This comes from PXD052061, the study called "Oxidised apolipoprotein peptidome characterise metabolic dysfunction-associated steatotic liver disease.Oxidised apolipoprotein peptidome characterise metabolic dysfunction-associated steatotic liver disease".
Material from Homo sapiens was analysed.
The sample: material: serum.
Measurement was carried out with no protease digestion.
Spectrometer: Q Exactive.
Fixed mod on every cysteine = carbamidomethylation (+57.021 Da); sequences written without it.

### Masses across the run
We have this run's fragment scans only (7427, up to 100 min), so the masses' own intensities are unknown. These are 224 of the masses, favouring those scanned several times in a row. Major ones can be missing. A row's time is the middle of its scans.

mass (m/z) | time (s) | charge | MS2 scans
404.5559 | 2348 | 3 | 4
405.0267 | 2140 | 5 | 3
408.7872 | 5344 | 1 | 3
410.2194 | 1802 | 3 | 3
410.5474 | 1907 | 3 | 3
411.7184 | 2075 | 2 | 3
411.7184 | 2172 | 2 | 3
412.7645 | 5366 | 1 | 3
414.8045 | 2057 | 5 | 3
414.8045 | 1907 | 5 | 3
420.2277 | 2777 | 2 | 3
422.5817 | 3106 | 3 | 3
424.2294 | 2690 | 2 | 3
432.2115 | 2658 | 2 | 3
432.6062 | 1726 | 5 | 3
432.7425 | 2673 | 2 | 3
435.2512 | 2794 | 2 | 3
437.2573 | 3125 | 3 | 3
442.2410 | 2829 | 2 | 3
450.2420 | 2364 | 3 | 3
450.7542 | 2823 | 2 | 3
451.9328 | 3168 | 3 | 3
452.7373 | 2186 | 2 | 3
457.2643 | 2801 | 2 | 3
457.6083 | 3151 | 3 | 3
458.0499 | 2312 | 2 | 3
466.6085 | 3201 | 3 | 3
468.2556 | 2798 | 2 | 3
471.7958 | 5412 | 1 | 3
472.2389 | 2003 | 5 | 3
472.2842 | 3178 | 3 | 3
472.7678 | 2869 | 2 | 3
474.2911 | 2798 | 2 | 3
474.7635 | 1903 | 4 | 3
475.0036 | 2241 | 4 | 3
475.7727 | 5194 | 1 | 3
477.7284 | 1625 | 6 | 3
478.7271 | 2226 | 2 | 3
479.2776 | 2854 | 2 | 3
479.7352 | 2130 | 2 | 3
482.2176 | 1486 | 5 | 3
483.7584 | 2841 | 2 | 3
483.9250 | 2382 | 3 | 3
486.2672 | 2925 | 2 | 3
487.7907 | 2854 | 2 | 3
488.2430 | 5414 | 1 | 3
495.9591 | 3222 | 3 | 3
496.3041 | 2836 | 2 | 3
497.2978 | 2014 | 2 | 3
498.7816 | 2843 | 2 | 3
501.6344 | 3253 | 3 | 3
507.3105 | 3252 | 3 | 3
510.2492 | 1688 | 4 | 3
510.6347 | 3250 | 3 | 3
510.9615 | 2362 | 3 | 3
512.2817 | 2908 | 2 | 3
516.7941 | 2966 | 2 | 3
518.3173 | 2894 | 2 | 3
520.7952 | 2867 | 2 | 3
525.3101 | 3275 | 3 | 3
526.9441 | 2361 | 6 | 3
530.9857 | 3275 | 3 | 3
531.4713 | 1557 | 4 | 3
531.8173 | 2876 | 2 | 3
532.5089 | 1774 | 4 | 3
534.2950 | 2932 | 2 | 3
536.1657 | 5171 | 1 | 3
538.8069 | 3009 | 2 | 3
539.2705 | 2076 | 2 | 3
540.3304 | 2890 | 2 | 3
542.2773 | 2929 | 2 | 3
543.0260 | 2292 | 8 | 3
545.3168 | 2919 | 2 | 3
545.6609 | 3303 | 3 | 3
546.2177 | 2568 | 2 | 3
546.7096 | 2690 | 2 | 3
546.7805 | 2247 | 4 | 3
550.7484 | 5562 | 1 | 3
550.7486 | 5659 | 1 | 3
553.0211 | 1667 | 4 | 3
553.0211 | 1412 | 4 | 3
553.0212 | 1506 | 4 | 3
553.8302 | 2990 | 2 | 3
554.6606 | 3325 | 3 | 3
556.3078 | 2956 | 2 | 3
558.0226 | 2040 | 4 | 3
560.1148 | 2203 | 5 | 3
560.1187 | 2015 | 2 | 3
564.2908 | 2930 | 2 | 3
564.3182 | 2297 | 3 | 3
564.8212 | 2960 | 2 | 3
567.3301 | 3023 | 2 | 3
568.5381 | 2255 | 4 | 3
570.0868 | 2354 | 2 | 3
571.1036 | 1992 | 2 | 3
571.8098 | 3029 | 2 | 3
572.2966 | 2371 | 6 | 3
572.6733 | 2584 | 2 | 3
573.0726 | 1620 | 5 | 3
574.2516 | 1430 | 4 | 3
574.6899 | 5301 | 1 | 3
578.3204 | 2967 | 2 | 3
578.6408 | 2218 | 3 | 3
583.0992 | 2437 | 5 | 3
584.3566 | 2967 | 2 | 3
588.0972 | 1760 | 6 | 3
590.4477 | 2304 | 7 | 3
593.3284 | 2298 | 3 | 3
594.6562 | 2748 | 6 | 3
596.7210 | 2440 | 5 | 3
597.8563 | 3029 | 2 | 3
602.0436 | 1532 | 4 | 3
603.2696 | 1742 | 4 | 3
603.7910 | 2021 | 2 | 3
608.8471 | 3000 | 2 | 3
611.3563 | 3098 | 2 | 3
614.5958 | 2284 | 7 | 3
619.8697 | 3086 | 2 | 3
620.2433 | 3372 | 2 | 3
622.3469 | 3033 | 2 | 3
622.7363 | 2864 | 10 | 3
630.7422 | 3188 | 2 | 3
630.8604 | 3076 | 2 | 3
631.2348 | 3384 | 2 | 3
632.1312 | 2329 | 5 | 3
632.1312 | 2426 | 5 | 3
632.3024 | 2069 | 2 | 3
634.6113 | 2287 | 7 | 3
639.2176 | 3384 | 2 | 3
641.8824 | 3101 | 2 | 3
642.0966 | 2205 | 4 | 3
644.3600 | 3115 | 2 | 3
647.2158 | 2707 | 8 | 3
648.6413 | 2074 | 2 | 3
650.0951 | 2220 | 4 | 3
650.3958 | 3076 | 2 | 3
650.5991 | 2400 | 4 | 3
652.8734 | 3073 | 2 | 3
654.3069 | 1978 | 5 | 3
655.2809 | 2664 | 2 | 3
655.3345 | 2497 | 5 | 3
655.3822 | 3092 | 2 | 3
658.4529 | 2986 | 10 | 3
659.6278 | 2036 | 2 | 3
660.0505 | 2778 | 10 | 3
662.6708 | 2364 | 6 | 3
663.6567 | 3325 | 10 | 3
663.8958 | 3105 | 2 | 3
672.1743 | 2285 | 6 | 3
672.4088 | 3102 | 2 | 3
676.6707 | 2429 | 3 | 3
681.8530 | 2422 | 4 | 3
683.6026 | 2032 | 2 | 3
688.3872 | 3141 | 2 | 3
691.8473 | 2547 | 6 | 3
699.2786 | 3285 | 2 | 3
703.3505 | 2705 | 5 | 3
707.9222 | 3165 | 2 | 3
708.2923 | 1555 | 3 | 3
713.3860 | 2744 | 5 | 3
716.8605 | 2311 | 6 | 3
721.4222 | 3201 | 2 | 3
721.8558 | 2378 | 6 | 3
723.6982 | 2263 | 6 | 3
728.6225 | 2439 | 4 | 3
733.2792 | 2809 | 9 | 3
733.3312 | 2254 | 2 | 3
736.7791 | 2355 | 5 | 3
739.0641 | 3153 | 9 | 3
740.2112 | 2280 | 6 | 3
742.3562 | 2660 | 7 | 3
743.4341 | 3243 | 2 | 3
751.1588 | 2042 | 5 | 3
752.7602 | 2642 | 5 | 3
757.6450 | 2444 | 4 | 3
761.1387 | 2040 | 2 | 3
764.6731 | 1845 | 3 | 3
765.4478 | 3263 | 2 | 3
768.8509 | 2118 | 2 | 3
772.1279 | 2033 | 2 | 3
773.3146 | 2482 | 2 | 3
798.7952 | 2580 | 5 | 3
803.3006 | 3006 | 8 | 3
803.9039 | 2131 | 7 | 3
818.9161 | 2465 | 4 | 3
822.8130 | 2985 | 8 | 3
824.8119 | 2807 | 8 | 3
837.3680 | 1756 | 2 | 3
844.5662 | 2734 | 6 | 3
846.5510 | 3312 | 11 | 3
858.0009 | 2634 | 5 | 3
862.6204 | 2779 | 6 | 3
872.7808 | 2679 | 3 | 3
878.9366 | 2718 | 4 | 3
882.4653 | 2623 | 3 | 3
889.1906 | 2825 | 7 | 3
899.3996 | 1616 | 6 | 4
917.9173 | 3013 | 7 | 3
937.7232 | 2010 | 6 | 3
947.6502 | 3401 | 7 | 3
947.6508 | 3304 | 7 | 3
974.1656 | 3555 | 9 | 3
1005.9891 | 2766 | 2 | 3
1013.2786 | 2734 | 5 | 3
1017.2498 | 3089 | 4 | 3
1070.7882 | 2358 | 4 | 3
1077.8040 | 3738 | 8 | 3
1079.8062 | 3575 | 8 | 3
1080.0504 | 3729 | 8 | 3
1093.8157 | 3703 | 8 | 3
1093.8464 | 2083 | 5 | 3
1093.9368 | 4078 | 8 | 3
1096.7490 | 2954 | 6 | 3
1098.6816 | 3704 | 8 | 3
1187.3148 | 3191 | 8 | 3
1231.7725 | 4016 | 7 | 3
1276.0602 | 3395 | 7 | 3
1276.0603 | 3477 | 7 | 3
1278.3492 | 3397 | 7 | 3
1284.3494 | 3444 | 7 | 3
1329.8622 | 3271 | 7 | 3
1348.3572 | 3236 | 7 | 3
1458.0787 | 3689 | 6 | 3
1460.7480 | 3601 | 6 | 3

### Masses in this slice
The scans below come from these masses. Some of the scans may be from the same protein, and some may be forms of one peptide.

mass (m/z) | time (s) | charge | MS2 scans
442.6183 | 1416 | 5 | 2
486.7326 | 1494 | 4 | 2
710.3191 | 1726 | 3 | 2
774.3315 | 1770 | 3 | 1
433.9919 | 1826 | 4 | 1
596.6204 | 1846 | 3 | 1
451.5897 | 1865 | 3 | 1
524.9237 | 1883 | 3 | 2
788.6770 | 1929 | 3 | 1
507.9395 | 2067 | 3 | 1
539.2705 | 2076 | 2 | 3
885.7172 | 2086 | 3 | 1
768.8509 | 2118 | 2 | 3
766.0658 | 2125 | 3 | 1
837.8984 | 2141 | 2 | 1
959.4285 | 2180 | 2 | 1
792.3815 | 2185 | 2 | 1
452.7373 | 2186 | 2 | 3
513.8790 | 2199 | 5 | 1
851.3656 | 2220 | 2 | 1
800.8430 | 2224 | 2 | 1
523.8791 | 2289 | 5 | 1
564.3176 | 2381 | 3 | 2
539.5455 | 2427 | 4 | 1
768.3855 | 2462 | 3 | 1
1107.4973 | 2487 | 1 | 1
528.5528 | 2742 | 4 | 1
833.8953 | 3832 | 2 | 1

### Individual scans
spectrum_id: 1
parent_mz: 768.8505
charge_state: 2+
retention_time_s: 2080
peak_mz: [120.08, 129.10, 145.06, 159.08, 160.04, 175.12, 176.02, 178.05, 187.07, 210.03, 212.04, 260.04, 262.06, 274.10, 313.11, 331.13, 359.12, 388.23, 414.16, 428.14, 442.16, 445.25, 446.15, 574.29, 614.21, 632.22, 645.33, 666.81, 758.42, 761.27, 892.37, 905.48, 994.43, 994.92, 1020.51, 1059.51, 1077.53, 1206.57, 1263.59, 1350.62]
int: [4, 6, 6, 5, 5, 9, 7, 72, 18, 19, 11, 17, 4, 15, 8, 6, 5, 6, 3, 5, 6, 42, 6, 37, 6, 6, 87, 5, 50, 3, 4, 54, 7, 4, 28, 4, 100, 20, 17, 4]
Best hit: ADSGEGDFLAEGGGVR (99%)
Source protein: Fibrinogen alpha chain (FGA, P02671)
Identified fragments: 175.12 is y1; 388.23 is y4; 445.25 is y5; 574.29 is y6; 645.33 is y7; 758.42 is y8; 905.48 is y9; 1020.51 is y10; 1077.53 is y11; 1206.57 is y12; 1263.59 is y13; 1350.62 is y14; 187.07 is b2; 274.10 is b3; 331.13 is b4; 632.22 is b7; 892.37 is b9; 666.81 is y14-18^2; 313.11 is b4-18; 442.16 is b5-18; 614.21 is b7-18; 761.27 is b8-18; 159.08 is a2; 145.06 is internal-SG; 359.12 is internal-GEGD; 120.08 is imm(F)

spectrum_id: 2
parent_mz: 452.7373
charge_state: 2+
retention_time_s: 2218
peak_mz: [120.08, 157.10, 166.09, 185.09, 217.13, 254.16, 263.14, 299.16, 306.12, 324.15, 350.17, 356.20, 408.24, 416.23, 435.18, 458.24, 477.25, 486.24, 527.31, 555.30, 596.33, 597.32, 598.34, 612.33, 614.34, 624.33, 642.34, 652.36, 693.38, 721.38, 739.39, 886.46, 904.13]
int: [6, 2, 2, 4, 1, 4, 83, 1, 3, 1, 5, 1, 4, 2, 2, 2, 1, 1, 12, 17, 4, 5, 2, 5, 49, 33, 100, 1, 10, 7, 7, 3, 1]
Best hit: RPPGFSPF (90%)
Source protein: Kininogen-1 (KNG1, P01042)
Identified fragments: 166.09 is y1; 263.14 is y2; 350.17 is y3; 254.16 is b2; 408.24 is b4; 555.30 is b5; 642.34 is b6; 739.39 is b7; 624.33 is b6-18; 721.38 is b7-18; 527.31 is a5; 614.34 is a6; 157.10 is internal-SP-28; 185.09 is internal-SP; 486.24 is internal-PPGFS; 120.08 is imm(F)

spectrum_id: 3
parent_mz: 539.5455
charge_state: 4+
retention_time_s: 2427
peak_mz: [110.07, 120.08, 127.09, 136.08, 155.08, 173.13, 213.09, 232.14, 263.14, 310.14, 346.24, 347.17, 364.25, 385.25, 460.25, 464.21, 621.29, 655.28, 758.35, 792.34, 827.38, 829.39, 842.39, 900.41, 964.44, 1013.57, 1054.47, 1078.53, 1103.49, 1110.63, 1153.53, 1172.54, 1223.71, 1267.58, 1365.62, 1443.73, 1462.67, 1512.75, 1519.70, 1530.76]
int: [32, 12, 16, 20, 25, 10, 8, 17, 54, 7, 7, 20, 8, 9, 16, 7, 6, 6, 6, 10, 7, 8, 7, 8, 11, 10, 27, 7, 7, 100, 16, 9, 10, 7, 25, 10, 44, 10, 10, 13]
Best hit: EKGPMFELLPGESNKIPRL (60%); alternatively something else (40%)
Source protein: Serglycin (SRGN, P10124), if the peptide is right
Identified fragments: 385.25 is y3; 1013.57 is y9; 1110.63 is y10; 1223.71 is y11; 120.08 is imm(F)

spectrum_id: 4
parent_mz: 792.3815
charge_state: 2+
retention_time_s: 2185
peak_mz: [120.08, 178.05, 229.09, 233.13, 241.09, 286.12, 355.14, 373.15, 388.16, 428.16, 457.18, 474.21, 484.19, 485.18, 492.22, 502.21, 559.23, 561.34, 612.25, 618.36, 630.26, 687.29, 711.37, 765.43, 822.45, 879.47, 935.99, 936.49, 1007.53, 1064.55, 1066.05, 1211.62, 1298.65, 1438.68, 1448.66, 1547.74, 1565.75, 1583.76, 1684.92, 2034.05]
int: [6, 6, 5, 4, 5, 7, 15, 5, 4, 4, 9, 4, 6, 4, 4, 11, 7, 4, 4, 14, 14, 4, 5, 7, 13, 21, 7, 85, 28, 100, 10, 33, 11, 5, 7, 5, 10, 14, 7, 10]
Best hit: GGGGGSFGAGGGFGSRSLV (99%)
Source protein: Keratin, type II cytoskeletal 1 (KRT1, P04264) (or a close relative), a common contaminant
Identified fragments: 561.34 is y5; 618.36 is y6; 765.43 is y7; 822.45 is y8; 879.47 is y9; 936.49 is y10; 1007.53 is y11; 1064.55 is y12; 1211.62 is y13; 1298.65 is y14; 229.09 is b4; 286.12 is b5; 373.15 is b6; 355.14 is b6-18; 502.21 is b7-18; 559.23 is b8-18; 630.26 is b9-18; 687.29 is b10-18; 1448.66 is b18-18; 1583.76 is prec; 120.08 is imm(F)

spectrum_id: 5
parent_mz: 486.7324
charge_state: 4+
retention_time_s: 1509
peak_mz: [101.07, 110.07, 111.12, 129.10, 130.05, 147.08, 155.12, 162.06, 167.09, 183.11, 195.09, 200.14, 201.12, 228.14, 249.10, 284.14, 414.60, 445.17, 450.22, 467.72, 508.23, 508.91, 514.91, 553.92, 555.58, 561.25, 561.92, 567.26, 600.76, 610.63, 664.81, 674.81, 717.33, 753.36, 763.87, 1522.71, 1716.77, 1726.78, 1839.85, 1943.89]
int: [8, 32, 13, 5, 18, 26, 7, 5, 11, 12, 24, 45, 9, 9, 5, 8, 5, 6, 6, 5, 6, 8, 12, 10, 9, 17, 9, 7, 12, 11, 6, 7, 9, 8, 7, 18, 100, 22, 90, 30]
Best hit: NLGHGHKHERDQGHGHQ (99%)
Source protein: Kininogen-1 (KNG1, P01042)
Identified fragments: 147.08 is y1; 284.14 is y2; 467.72 is y8^2; 600.76 is y10^2; 664.81 is y11^2; 1522.71 is y13; 508.23 is y13^3; 553.92 is y14^3; 1716.77 is y15; 610.63 is y16^3; 228.14 is b2; 130.05 is y1-17; 200.14 is a2; 1943.89 is prec; 167.09 is internal-GH-28; 195.09 is internal-GH; 101.07 is imm(Q); 110.07 is imm(H)

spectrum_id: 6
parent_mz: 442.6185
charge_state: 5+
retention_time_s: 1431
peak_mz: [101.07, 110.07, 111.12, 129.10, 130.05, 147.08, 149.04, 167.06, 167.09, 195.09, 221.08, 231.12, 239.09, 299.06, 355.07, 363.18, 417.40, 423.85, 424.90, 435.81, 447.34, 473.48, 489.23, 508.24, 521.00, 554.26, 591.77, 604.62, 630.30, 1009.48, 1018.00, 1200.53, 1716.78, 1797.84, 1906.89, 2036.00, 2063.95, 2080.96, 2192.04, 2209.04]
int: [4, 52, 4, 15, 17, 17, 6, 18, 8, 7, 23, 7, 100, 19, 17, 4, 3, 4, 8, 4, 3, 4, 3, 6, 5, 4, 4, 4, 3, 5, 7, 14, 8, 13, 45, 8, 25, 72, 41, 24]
Relative to scan 5, this peptide measures about 265.16 Da heavier. The peaks in common include scan 5's y1, y13^3 and y15.
Best hit: KHNLGHGHKHERDQGHGHQ (90%)
Source protein: Kininogen-1 (KNG1, P01042)
Identified fragments: 147.08 is y1; 1200.53 is y10; 489.23 is y12^3; 508.24 is y13^3; 1716.78 is y15; 2080.96 is y18; 130.05 is y1-17; 2063.95 is y18-17; 363.18 is b3-17; 101.07 is imm(Q); 110.07 is imm(H)

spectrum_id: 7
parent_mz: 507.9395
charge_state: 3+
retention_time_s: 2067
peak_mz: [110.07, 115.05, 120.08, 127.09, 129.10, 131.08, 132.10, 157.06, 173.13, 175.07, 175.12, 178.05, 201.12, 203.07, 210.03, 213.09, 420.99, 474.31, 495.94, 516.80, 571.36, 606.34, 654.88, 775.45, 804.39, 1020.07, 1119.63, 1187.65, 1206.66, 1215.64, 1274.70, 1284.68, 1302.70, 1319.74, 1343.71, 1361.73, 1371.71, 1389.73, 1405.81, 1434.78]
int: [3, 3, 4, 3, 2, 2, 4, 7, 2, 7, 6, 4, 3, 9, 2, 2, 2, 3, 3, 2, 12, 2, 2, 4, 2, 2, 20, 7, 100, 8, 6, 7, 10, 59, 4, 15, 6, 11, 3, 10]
Best hit: SDISSTRGFPSVLR (99%)
Source protein: Immunoglobulin heavy constant mu (IGHM, P01871)
Identified fragments: 175.12 is y1; 474.31 is y4; 571.36 is y5; 775.45 is y7; 516.80 is y9^2; 1119.63 is y10; 1206.66 is y11; 1319.74 is y12; 1434.78 is y13; 203.07 is b2; 804.39 is b8; 175.07 is a2; 173.13 is internal-IS-28; 201.12 is internal-IS; 120.08 is imm(F)

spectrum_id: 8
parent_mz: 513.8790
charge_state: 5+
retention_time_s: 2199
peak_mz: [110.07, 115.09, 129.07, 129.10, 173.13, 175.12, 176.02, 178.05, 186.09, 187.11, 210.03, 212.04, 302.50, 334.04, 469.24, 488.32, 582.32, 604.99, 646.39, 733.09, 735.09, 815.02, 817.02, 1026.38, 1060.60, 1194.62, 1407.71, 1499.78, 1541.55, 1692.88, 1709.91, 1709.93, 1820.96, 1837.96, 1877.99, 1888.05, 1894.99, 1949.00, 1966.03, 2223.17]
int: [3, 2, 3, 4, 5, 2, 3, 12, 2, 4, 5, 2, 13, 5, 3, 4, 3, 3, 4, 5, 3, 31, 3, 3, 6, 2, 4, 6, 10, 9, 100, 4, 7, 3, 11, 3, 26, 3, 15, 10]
Best hit: AATVGSLAGQPLQERAQAWGERLR (90%)
Source protein: Apolipoprotein E (APOE, P02649)
Identified fragments: 175.12 is y1; 1499.78 is y12; 1709.93 is y14; 1837.96 is y15; 1894.99 is y16; 1966.03 is y17; 2223.17 is y20; 1692.88 is y14-17; 1820.96 is y15-17; 1949.00 is y17-17; 469.24 is b6-18; 582.32 is b7-18; 115.09 is a2

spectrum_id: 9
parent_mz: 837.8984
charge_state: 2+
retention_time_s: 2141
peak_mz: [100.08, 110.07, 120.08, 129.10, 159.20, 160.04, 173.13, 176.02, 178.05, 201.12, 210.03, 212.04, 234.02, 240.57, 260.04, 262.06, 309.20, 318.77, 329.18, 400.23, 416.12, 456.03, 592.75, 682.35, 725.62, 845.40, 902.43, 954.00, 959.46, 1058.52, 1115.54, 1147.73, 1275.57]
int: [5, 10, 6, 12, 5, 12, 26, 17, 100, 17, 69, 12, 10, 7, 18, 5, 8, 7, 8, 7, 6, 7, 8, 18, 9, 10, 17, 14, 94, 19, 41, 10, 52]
Best hit: SLAGACGVGGYGSRSLY (99%)
Source protein: Keratin, type II cytoskeletal 5 (KRT5, P13647) (or a close relative), a common contaminant
Identified fragments: 682.35 is y6; 845.40 is y7; 902.43 is y8; 959.46 is y9; 1058.52 is y10; 1115.54 is y11; 1275.57 is y12; 201.12 is b2; 329.18 is b4; 400.23 is b5; 173.13 is a2

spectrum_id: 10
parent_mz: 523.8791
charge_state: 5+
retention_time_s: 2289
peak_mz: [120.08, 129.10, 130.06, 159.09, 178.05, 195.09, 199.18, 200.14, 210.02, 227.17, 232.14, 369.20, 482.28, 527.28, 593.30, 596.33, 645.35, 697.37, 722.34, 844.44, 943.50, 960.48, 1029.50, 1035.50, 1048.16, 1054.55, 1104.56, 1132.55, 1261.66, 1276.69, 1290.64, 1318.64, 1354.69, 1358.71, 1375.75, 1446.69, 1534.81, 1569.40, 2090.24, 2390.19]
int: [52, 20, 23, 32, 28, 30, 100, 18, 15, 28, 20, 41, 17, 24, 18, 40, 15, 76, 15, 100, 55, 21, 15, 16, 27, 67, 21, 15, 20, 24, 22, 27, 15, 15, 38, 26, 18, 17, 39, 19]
Best hit: IIGGQKAKM[+15.9949]GNFPWQVFTNIHGR (90%)
Source protein: Complement C1r subcomponent (C1R, P00736)
Identified fragments: 232.14 is y2; 369.20 is y3; 482.28 is y4; 596.33 is y5; 697.37 is y6; 844.44 is y7; 943.50 is y8; 1354.69 is y11; 227.17 is b2; 1261.66 is b12; 1358.71 is b13; 1054.55 is y9-17; 527.28 is y9-18^2; 199.18 is a2; 195.09 is internal-HG; 200.14 is internal-KA; 120.08 is imm(F); 159.09 is imm(W)

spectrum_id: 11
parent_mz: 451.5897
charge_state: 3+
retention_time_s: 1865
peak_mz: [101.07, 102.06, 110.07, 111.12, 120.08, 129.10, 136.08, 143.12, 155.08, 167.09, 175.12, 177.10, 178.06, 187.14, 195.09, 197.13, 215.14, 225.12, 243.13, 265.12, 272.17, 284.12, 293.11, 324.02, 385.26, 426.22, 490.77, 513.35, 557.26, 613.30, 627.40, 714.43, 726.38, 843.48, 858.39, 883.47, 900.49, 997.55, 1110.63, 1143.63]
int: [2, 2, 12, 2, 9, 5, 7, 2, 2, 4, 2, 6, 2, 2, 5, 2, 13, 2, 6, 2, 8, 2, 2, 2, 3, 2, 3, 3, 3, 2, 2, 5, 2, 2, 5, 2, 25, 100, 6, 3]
Best hit: ELLPGESNKIPR (99%)
Source protein: Serglycin (SRGN, P10124)
Identified fragments: 175.12 is y1; 272.17 is y2; 385.26 is y3; 513.35 is y4; 627.40 is y5; 714.43 is y6; 843.48 is y7; 900.49 is y8; 997.55 is y9; 1110.63 is y10; 243.13 is b2; 883.47 is y8-17; 490.77 is y9-17^2; 225.12 is b2-18; 102.06 is a1; 215.14 is a2; 155.08 is internal-PG; 284.12 is internal-PGE; 613.30 is internal-PGESNK

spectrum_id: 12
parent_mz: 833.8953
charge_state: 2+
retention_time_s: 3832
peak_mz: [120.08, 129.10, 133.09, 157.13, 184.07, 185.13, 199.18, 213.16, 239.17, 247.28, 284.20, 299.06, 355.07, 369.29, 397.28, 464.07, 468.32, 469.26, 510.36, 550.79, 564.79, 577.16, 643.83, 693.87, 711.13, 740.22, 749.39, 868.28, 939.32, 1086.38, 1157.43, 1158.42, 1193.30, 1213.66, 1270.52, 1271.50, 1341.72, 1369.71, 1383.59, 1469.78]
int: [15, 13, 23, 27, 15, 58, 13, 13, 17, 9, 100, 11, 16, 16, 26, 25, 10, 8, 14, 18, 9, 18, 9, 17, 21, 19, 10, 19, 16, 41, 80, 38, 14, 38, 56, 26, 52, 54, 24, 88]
Best hit: ALVLADAGLCCIDEF (90%)
Source protein: DNA helicase MCM9 (MCM9, Q9NXL9)
Identified fragments: 1270.52 is y11; 1383.59 is y12; 185.13 is b2; 284.20 is b3; 397.28 is b4; 468.32 is b5; 157.13 is a2; 369.29 is a4; 120.08 is imm(F)

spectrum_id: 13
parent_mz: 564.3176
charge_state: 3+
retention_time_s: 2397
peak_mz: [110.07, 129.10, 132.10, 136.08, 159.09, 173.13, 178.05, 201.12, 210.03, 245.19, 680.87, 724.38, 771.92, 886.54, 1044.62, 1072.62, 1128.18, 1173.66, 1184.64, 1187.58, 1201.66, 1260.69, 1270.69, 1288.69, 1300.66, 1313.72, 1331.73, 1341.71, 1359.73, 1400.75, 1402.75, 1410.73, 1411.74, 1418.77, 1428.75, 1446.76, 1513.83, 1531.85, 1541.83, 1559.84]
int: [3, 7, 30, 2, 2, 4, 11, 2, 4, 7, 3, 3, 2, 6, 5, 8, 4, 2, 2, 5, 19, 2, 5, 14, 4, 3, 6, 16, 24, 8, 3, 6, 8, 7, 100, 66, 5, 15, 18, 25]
Best hit: KITHRIHWESASLL (99%)
Source protein: Complement C3 (C3, P01024)
Identified fragments: 132.10 is y1; 245.19 is y2; 886.54 is b7; 1072.62 is b8; 1201.66 is b9; 1288.69 is b10; 1359.73 is b11; 1446.76 is b12; 1559.84 is b13; 1184.64 is b9-17; 1270.69 is b10-18; 1341.71 is b11-18; 1428.75 is b12-18; 1541.83 is b13-18; 1044.62 is a8; 1173.66 is a9; 1260.69 is a10; 1331.73 is a11; 1418.77 is a12; 1531.85 is a13; 173.13 is internal-SL-28; 201.12 is internal-SL; 110.07 is imm(H); 159.09 is imm(W)

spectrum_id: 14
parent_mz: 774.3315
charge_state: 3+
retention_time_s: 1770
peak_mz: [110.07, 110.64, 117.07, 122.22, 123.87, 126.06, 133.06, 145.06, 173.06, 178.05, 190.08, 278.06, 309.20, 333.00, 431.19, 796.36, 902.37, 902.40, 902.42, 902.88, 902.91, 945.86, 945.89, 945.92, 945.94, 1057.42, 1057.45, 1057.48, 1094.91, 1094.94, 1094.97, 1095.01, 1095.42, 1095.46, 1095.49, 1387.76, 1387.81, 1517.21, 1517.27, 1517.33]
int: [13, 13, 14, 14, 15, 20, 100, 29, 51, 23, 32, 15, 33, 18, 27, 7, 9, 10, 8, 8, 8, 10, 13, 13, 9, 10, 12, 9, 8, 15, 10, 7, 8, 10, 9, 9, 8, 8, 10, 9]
Best hit: SGSTGQWHSESGSFRPDSPGSGN (90%)
Source protein: Fibrinogen alpha chain (FGA, P02671)
Identified fragments: 133.06 is y1; 190.08 is y2; 431.19 is y5; 145.06 is b2; 1057.45 is b10; 796.36 is b15^2; 902.40 is b17^2; 945.92 is b18^2; 1094.97 is b22^2; 173.06 is y2-17; 117.07 is a2; 110.07 is imm(H)

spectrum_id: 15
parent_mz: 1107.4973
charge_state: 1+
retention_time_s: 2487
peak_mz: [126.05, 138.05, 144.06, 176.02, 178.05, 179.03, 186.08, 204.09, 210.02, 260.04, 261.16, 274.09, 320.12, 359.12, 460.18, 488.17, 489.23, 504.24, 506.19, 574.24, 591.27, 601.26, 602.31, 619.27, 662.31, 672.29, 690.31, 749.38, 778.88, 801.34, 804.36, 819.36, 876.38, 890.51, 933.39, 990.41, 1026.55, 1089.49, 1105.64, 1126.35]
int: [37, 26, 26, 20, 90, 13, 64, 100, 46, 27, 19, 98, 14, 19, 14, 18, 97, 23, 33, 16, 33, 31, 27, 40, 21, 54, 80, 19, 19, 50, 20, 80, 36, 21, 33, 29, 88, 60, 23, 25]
Best hit: GEGDFLAEGGGV (99%)
Source protein: Fibrinogen alpha chain (FGA, P02671)
Identified fragments: 489.23 is y6; 602.31 is y7; 749.38 is y8; 359.12 is b4; 506.19 is b5; 619.27 is b6; 690.31 is b7; 819.36 is b8; 876.38 is b9; 933.39 is b10; 990.41 is b11; 601.26 is b6-18; 672.29 is b7-18; 801.34 is b8-18; 591.27 is a6; 662.31 is a7; 1089.49 is prec-18; 261.16 is internal-FL; 320.12 is internal-GDF

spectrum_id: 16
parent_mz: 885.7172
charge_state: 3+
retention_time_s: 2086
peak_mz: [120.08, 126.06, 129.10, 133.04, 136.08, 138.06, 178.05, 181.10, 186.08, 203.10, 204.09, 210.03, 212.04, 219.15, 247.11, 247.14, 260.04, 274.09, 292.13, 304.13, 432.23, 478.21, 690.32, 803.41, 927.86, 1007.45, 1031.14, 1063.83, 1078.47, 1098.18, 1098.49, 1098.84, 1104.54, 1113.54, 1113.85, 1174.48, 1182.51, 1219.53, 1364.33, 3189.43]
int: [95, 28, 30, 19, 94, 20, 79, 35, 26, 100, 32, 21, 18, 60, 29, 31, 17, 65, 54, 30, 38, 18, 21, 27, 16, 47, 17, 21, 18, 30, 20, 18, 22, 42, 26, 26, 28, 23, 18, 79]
Best hit: YQWVRCNPDSNSANCLEEKGPM (90%)
Source protein: Serglycin (SRGN, P10124)
Identified fragments: 247.11 is y2; 304.13 is y3; 432.23 is y4; 690.32 is y6; 803.41 is y7; 1182.51 is y20^2; 292.13 is b2; 478.21 is b3; 1007.45 is b7; 1219.53 is b9; 133.04 is imm(C(cam)); 136.08 is imm(Y)

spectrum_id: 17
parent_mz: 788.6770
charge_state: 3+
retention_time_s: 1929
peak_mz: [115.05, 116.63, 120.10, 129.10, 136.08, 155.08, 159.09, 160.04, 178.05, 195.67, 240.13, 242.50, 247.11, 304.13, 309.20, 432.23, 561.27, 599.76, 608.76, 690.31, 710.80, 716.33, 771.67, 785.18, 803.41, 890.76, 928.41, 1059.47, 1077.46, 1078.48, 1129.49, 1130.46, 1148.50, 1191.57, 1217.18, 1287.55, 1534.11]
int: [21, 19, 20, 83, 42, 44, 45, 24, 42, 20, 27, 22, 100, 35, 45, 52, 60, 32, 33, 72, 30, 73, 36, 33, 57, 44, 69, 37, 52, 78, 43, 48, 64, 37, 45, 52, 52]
Against scan 16, this peptide measures about 291.12 Da lighter. Shared peaks include scan 16's y2, y3, y4, y6 and y7. Shifted by that mass: scan 16's b7 to 716.33 (b5 here), b9 to 928.41 (b7 here).
Best hit: WVRCNPDSNSANCLEEKGPM (99%)
Source protein: Serglycin (SRGN, P10124)
Identified fragments: 247.11 is y2; 304.13 is y3; 432.23 is y4; 561.27 is y5; 690.31 is y6; 803.41 is y7; 1077.46 is y9; 1148.50 is y10; 716.33 is b5; 928.41 is b7; 1129.49 is b9; 608.76 is b10^2; 1287.55 is b11; 1059.47 is b18^2; 599.76 is b10-18^2; 155.08 is internal-GP; 159.09 is imm(W)

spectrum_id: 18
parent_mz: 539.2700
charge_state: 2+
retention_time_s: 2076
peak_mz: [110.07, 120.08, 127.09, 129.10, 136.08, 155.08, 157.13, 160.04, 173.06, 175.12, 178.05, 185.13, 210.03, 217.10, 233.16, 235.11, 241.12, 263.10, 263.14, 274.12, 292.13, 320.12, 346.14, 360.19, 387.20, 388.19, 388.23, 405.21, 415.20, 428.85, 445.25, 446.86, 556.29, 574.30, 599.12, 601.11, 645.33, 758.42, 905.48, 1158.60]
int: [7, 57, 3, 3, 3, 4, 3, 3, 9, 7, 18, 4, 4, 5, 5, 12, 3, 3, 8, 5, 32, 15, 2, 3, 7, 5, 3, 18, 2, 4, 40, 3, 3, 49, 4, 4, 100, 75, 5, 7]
Relative to scan 1, this peptide measures about 459.16 Da lighter. Recurring here: scan 1's y1, y4, y5, y6, y7, y8 and y9. Shifted by that mass: scan 1's b7 to 173.06 (b2 here).
Best hit: GDFLAEGGGVR (99%)
Source protein: Fibrinogen alpha chain (FGA, P02671)
Identified fragments: 175.12 is y1; 388.23 is y4; 445.25 is y5; 574.30 is y6; 645.33 is y7; 758.42 is y8; 905.48 is y9; 173.06 is b2; 320.12 is b3; 556.29 is y6-18; 415.20 is b4-18; 292.13 is a3; 157.13 is internal-LA-28; 185.13 is internal-LA; 235.11 is internal-DF-28; 263.10 is internal-DF; 120.08 is imm(F)

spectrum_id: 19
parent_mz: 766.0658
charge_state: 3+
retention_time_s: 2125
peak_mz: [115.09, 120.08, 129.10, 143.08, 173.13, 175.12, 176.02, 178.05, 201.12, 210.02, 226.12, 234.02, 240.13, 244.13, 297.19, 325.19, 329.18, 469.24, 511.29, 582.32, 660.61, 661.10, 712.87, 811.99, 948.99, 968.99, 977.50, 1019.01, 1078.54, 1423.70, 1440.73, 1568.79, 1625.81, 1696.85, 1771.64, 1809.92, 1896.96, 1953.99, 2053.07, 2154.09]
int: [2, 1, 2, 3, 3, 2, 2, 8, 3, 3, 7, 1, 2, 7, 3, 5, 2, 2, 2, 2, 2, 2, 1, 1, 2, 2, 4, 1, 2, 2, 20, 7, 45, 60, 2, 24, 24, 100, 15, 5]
Against scan 8, this peptide measures about 269.18 Da lighter. The peaks in common include scan 8's y1. Shifted by that mass: that scan's y14 to 1440.73 (y12 here), y15 to 1568.79 (y13 here), y16 to 1625.81 (y14 here), y17 to 1696.85 (y15 here), y20 to 1953.99 (y18 here).
Best hit: AATVGSLAGQPLQERAQAWGER (90%)
Source protein: Apolipoprotein E (APOE, P02649)
Identified fragments: 175.12 is y1; 1440.73 is y12; 1568.79 is y13; 1625.81 is y14; 1696.85 is y15; 1809.92 is y16; 1896.96 is y17; 948.99 is y17^2; 1953.99 is y18; 977.50 is y18^2; 2053.07 is y19; 2154.09 is y20; 143.08 is b2; 244.13 is b3; 1423.70 is y12-17; 968.99 is y18-17^2; 226.12 is b3-18; 325.19 is b4-18; 469.24 is b6-18; 582.32 is b7-18; 115.09 is a2; 173.13 is internal-TV-28; 201.12 is internal-TV; 329.18 is internal-ATVG

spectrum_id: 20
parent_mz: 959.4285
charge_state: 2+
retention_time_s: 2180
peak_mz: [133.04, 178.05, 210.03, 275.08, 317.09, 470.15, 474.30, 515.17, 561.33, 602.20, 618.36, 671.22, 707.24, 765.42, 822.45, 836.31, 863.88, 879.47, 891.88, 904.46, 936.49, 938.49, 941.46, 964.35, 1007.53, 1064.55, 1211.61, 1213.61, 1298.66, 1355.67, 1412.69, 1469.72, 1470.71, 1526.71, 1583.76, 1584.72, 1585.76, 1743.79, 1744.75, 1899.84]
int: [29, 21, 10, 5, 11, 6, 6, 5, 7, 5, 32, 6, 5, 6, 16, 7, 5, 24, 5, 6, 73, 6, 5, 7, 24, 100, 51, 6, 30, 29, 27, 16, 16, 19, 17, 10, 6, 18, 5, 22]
Against scan 4, the neutral mass is about 334.09 Da heavier. Recurring here: scan 4's y7, y8, y9, y10, y11, y12, y13 and y14. Shifted by that mass: scan 4's b6 to 707.24 (b9 here).
Best hit: SSCGGGGGSFGAGGGFGSRSLV (99%)
Source protein: Keratin, type II cytoskeletal 1 (KRT1, P04264) (or a close relative), a common contaminant
Identified fragments: 474.30 is y4; 561.33 is y5; 618.36 is y6; 765.42 is y7; 822.45 is y8; 879.47 is y9; 936.49 is y10; 1007.53 is y11; 1064.55 is y12; 1211.61 is y13; 1298.66 is y14; 1355.67 is y15; 1412.69 is y16; 1469.72 is y17; 1526.71 is y18; 1583.76 is y19; 1743.79 is y20; 707.24 is b9; 863.88 is y20-17^2; 317.09 is b3-18; 602.20 is b8-18; 836.31 is b10-18; 964.35 is b12-18; 891.88 is b21-18^2; 275.08 is internal-CGG; 133.04 is imm(C(cam))

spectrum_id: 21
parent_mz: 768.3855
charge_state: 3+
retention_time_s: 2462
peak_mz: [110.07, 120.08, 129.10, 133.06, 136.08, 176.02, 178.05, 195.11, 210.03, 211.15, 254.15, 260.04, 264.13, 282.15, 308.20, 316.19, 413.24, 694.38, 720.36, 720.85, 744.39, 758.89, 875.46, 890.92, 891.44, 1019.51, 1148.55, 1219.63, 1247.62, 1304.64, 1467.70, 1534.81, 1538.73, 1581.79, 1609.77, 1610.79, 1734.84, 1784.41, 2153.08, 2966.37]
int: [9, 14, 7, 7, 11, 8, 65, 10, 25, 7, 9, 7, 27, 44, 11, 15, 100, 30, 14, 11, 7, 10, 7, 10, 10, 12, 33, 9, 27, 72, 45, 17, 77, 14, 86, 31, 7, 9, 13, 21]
Best hit: [-17.0265]-QLRPEHFQEVGYAAPPSPPLS (99%)
Source protein: Extracellular matrix protein 1 (ECM1, Q16610)
Identified fragments: 316.19 is y3; 413.24 is y4; 694.38 is y7; 744.39 is b6; 891.44 is b7; 1019.51 is b8; 1148.55 is b9; 1247.62 is b10; 1304.64 is b11; 1467.70 is b12; 1538.73 is b13; 1609.77 is b14; 195.11 is internal-PP; 211.15 is internal-PL; 264.13 is internal-PPS-18; 282.15 is internal-PPS; 308.20 is internal-PPL; 110.07 is imm(H); 120.08 is imm(F); 136.08 is imm(Y)

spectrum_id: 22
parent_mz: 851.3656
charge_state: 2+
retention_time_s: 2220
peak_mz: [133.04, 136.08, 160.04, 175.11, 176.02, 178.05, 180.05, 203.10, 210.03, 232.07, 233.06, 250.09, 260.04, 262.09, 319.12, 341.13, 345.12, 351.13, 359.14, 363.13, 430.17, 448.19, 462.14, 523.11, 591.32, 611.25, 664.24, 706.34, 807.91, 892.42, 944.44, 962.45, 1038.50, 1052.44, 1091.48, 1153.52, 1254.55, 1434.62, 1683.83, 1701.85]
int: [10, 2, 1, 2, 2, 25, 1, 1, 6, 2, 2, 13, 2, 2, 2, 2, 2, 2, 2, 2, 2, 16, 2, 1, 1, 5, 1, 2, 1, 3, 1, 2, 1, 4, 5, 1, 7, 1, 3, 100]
Best hit: TTCWDGKLEYPTCA (99%)
Source protein: Complement factor H-related protein 1 (CFHR1, Q03591) (or a close relative)
Identified fragments: 250.09 is y2; 351.13 is y3; 448.19 is y4; 611.25 is y5; 1038.50 is y9; 1153.52 is y10; 203.10 is b2; 363.13 is b3; 664.24 is b5; 962.45 is b8; 1091.48 is b9; 1254.55 is b10; 232.07 is y2-18; 430.17 is y4-18; 345.12 is b3-18; 1434.62 is b12-18; 175.11 is a2; 341.13 is internal-PTC-18; 359.14 is internal-PTC; 462.14 is internal-CWD; 133.04 is imm(C(cam)); 136.08 is imm(Y)

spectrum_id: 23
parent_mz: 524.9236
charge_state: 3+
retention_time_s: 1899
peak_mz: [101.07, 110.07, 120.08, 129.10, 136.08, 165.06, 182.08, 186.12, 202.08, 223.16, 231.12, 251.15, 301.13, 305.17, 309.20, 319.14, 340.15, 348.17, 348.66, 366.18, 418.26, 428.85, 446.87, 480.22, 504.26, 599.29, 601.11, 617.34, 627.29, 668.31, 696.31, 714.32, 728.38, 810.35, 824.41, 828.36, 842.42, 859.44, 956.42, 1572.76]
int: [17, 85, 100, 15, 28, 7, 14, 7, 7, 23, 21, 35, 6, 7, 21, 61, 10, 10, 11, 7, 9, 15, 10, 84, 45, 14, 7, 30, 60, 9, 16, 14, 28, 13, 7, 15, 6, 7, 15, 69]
Best hit: HLDNFSNQIGKHY (99%)
Source protein: Coagulation factor V (F5, P12259)
Identified fragments: 182.08 is y1; 319.14 is y2; 504.26 is y4; 617.34 is y5; 859.44 is y7; 251.15 is b2; 366.18 is b3; 480.22 is b4; 627.29 is b5; 714.32 is b6; 828.36 is b7; 956.42 is b8; 301.13 is y2-18; 728.38 is y6-17; 842.42 is y7-17; 348.17 is b3-18; 696.31 is b6-18; 348.66 is b6-18^2; 810.35 is b7-18; 223.16 is a2; 599.29 is a5; 1572.76 is prec; 186.12 is internal-GK; 202.08 is internal-SN; 101.07 is imm(Q); 110.07 is imm(H); 120.08 is imm(F); 136.08 is imm(Y)

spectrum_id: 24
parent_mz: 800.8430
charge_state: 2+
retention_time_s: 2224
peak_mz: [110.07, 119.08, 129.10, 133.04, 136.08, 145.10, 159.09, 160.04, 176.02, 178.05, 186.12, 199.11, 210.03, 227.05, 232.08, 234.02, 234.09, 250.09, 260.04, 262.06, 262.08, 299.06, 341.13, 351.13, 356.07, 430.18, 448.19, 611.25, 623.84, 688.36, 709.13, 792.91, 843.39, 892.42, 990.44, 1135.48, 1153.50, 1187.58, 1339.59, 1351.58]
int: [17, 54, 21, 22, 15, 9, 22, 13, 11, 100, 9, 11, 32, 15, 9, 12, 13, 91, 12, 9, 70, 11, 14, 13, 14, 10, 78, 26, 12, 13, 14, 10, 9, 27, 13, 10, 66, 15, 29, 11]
Compared with scan 22, this peptide measures about 101.05 Da lighter. Recurring here: that scan's y2, y3, y4 and y5. Shifted by that mass: scan 22's b3 to 262.08 (b2 here), b9 to 990.44 (b8 here), b10 to 1153.50 (b9 here).
Best hit: TCWDGKLEYPTCA (90%)
Source protein: Complement factor H-related protein 1 (CFHR1, Q03591) (or a close relative)
Identified fragments: 250.09 is y2; 351.13 is y3; 448.19 is y4; 611.25 is y5; 1339.59 is y11; 262.08 is b2; 990.44 is b8; 1153.50 is b9; 1351.58 is b11; 232.08 is y2-18; 430.18 is y4-18; 843.39 is b7-18; 1135.48 is b9-18; 234.09 is a2; 186.12 is internal-GK; 199.11 is internal-PT; 133.04 is imm(C(cam)); 136.08 is imm(Y); 159.09 is imm(W)

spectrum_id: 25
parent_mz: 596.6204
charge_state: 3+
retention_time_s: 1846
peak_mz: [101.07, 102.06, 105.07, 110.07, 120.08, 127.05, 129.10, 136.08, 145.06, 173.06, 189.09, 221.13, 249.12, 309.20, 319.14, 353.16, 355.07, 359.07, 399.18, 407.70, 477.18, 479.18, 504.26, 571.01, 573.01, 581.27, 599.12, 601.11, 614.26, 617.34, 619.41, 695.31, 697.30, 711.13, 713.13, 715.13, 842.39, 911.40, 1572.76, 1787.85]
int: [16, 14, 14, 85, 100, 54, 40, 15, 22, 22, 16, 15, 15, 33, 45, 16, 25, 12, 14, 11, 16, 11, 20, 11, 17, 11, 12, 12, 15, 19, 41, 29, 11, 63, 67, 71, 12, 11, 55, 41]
Against scan 23, the neutral mass is about 215.09 Da heavier. Recurring here: that scan's y2, y4 and y5. Shifted by that mass: that scan's b3 to 581.27 (b5 here), b4 to 695.31 (b6 here), b5 to 842.39 (b7 here).
Best hit: SQHLDNFSNQIGKHY (99%)
Source protein: Coagulation factor V (F5, P12259)
Identified fragments: 319.14 is y2; 504.26 is y4; 617.34 is y5; 1572.76 is y13; 353.16 is b3; 581.27 is b5; 695.31 is b6; 842.39 is b7; 911.40 is b8-18; 1787.85 is prec; 101.07 is imm(Q); 110.07 is imm(H); 120.08 is imm(F); 136.08 is imm(Y)

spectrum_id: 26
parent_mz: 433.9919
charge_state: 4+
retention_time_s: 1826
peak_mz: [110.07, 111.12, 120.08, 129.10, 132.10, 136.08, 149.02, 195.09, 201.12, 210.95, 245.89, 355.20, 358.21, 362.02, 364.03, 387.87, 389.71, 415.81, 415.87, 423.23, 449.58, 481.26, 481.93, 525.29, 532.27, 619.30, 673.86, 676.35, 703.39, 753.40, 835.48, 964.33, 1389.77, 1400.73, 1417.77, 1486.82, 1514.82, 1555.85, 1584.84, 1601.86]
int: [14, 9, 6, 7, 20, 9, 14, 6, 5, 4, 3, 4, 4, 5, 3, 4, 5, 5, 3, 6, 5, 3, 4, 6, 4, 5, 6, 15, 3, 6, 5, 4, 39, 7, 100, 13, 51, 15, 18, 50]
Best hit: GHRPLDKKREEAPSL (90%)
Source protein: Fibrinogen beta chain (FGB, P02675)
Identified fragments: 132.10 is y1; 195.09 is b2; 676.35 is b6; 449.58 is b11^3; 1417.77 is b12; 1514.82 is b13; 1601.86 is b14; 201.12 is y2-18; 1584.84 is b14-17; 1389.77 is a12; 110.07 is imm(H)

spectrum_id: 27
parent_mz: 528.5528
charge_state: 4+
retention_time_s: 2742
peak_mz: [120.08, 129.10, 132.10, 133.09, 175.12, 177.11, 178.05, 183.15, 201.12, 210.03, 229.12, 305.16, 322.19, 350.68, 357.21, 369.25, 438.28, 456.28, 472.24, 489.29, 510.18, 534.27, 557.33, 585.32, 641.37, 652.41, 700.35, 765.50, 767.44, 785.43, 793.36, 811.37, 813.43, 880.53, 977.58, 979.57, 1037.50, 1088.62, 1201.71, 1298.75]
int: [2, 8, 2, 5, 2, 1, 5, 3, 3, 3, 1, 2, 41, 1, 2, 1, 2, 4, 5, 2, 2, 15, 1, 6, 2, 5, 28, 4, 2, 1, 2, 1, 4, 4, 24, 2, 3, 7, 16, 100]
Best hit: DLKVEDIPLARITLPDFR (99%)
Source protein: Apolipoprotein B-100 (APOB, P04114)
Identified fragments: 175.12 is y1; 322.19 is y2; 534.27 is y4; 1088.62 is y9; 1201.71 is y10; 1298.75 is y11; 229.12 is b2; 357.21 is b3; 456.28 is b4; 585.32 is b5; 700.35 is b6; 350.68 is b6^2; 813.43 is b7; 305.16 is y2-17; 641.37 is y11-17^2; 438.28 is b4-18; 201.12 is a2; 557.33 is a5; 472.24 is internal-KVED; 652.41 is internal-PLARIT; 120.08 is imm(F)

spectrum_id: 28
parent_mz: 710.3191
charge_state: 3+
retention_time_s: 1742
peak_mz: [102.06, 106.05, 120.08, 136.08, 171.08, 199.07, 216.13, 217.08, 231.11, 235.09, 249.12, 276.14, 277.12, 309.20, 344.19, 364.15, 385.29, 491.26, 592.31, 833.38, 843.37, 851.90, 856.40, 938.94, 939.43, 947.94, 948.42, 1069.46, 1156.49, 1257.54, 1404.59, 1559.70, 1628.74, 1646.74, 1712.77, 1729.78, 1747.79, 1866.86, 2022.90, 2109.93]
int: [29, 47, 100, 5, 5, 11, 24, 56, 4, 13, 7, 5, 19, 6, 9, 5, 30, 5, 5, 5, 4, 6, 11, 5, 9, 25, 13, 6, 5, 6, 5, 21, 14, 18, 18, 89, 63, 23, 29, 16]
Best hit: SKQFTSSTSYNRGDSTFES (99%)
Source protein: Fibrinogen alpha chain (FGA, P02671)
Identified fragments: 106.05 is y1; 235.09 is y2; 216.13 is b2; 344.19 is b3; 491.26 is b4; 592.31 is b5; 1559.70 is b14; 1646.74 is b15; 1747.79 is b16; 947.94 is b17^2; 217.08 is y2-18; 364.15 is y3-18; 948.42 is y17-18^2; 1628.74 is b15-18; 1729.78 is b16-18; 938.94 is b17-18^2; 939.43 is b17-17^2; 231.11 is internal-FT-18; 249.12 is internal-FT; 276.14 is internal-QF; 277.12 is internal-FE; 102.06 is imm(E); 120.08 is imm(F); 136.08 is imm(Y)

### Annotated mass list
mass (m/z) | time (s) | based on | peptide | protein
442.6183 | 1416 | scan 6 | KHNLGHGHKHERDQGHGHQ | KNG1
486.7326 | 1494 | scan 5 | NLGHGHKHERDQGHGHQ | KNG1
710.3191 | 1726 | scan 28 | SKQFTSSTSYNRGDSTFES | FGA
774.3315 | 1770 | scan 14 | SGSTGQWHSESGSFRPDSPGSGN | FGA
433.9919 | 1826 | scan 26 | GHRPLDKKREEAPSL | FGB
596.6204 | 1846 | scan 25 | SQHLDNFSNQIGKHY | F5
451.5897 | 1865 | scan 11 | ELLPGESNKIPR | SRGN
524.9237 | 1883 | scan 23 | HLDNFSNQIGKHY | F5
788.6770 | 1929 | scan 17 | WVRCNPDSNSANCLEEKGPM | SRGN
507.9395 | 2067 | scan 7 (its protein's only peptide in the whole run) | SDISSTRGFPSVLR | IGHM (rests on one peptide)
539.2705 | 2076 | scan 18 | GDFLAEGGGVR | FGA
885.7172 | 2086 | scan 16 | YQWVRCNPDSNSANCLEEKGPM | SRGN
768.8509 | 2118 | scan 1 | ADSGEGDFLAEGGGVR | FGA
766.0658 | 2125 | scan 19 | AATVGSLAGQPLQERAQAWGER | APOE
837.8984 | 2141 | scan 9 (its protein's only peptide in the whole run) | SLAGACGVGGYGSRSLY | KRT5 (or a close relative), a contaminant (rests on one peptide)
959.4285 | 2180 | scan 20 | SSCGGGGGSFGAGGGFGSRSLV | KRT1 (or a close relative), a contaminant
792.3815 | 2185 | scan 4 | GGGGGSFGAGGGFGSRSLV | KRT1 (or a close relative), a contaminant
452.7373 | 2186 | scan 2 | RPPGFSPF | KNG1
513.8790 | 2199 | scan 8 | AATVGSLAGQPLQERAQAWGERLR | APOE
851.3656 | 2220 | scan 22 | TTCWDGKLEYPTCA | CFHR1 (or a close relative)
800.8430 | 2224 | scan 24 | TCWDGKLEYPTCA | CFHR1 (or a close relative)
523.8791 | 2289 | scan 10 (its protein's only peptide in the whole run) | IIGGQKAKM[+15.9949]GNFPWQVFTNIHGR | C1R (rests on one peptide)
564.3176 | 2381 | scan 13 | KITHRIHWESASLL | C3
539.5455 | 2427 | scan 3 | EKGPMFELLPGESNKIPRL (uncertain) | SRGN, if the peptide is right
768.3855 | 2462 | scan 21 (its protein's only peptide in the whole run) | [-17.0265]-QLRPEHFQEVGYAAPPSPPLS | ECM1 (rests on one peptide)
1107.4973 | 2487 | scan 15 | GEGDFLAEGGGV | FGA
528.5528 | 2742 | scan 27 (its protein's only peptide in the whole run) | DLKVEDIPLARITLPDFR | APOB (rests on one peptide)
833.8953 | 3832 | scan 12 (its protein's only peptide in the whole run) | ALVLADAGLCCIDEF | MCM9 (rests on one peptide)

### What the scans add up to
- Scans 1, 14, 15, 18 and 28: 5 peptides of Fibrinogen alpha chain (FGA, P02671). These scans cover residues 20-35, 380-402 and 580-598 of its 866 residues.
- Scans 2, 5 and 6: 3 peptides of Kininogen-1 (KNG1, P01042). These scans cover residues 381-388 and 438-456 of its 644 residues.
- Scans 4 and 20: 2 peptides of Keratin, type II cytoskeletal 1 (KRT1, P04264), a common contaminant. These scans cover residues 47-68 of its 644 residues.
- Scans 8 and 19: 2 peptides of Apolipoprotein E (APOE, P02649). These scans cover residues 210-233 of its 317 residues.
- Scans 11, 16 and 17: 3 peptides of Serglycin (SRGN, P10124). These scans cover residues 35-56 and 58-69 of its 158 residues. Scan 3 may belong here too.
- Scans 22 and 24: 2 peptides of Complement factor H-related protein 1 (CFHR1, Q03591). These scans cover residues 315-328 of its 330 residues. Each could also come from a close relative.
- Scans 23 and 25: 2 peptides of Coagulation factor V (F5, P12259). These scans cover residues 377-391 of its 2224 residues.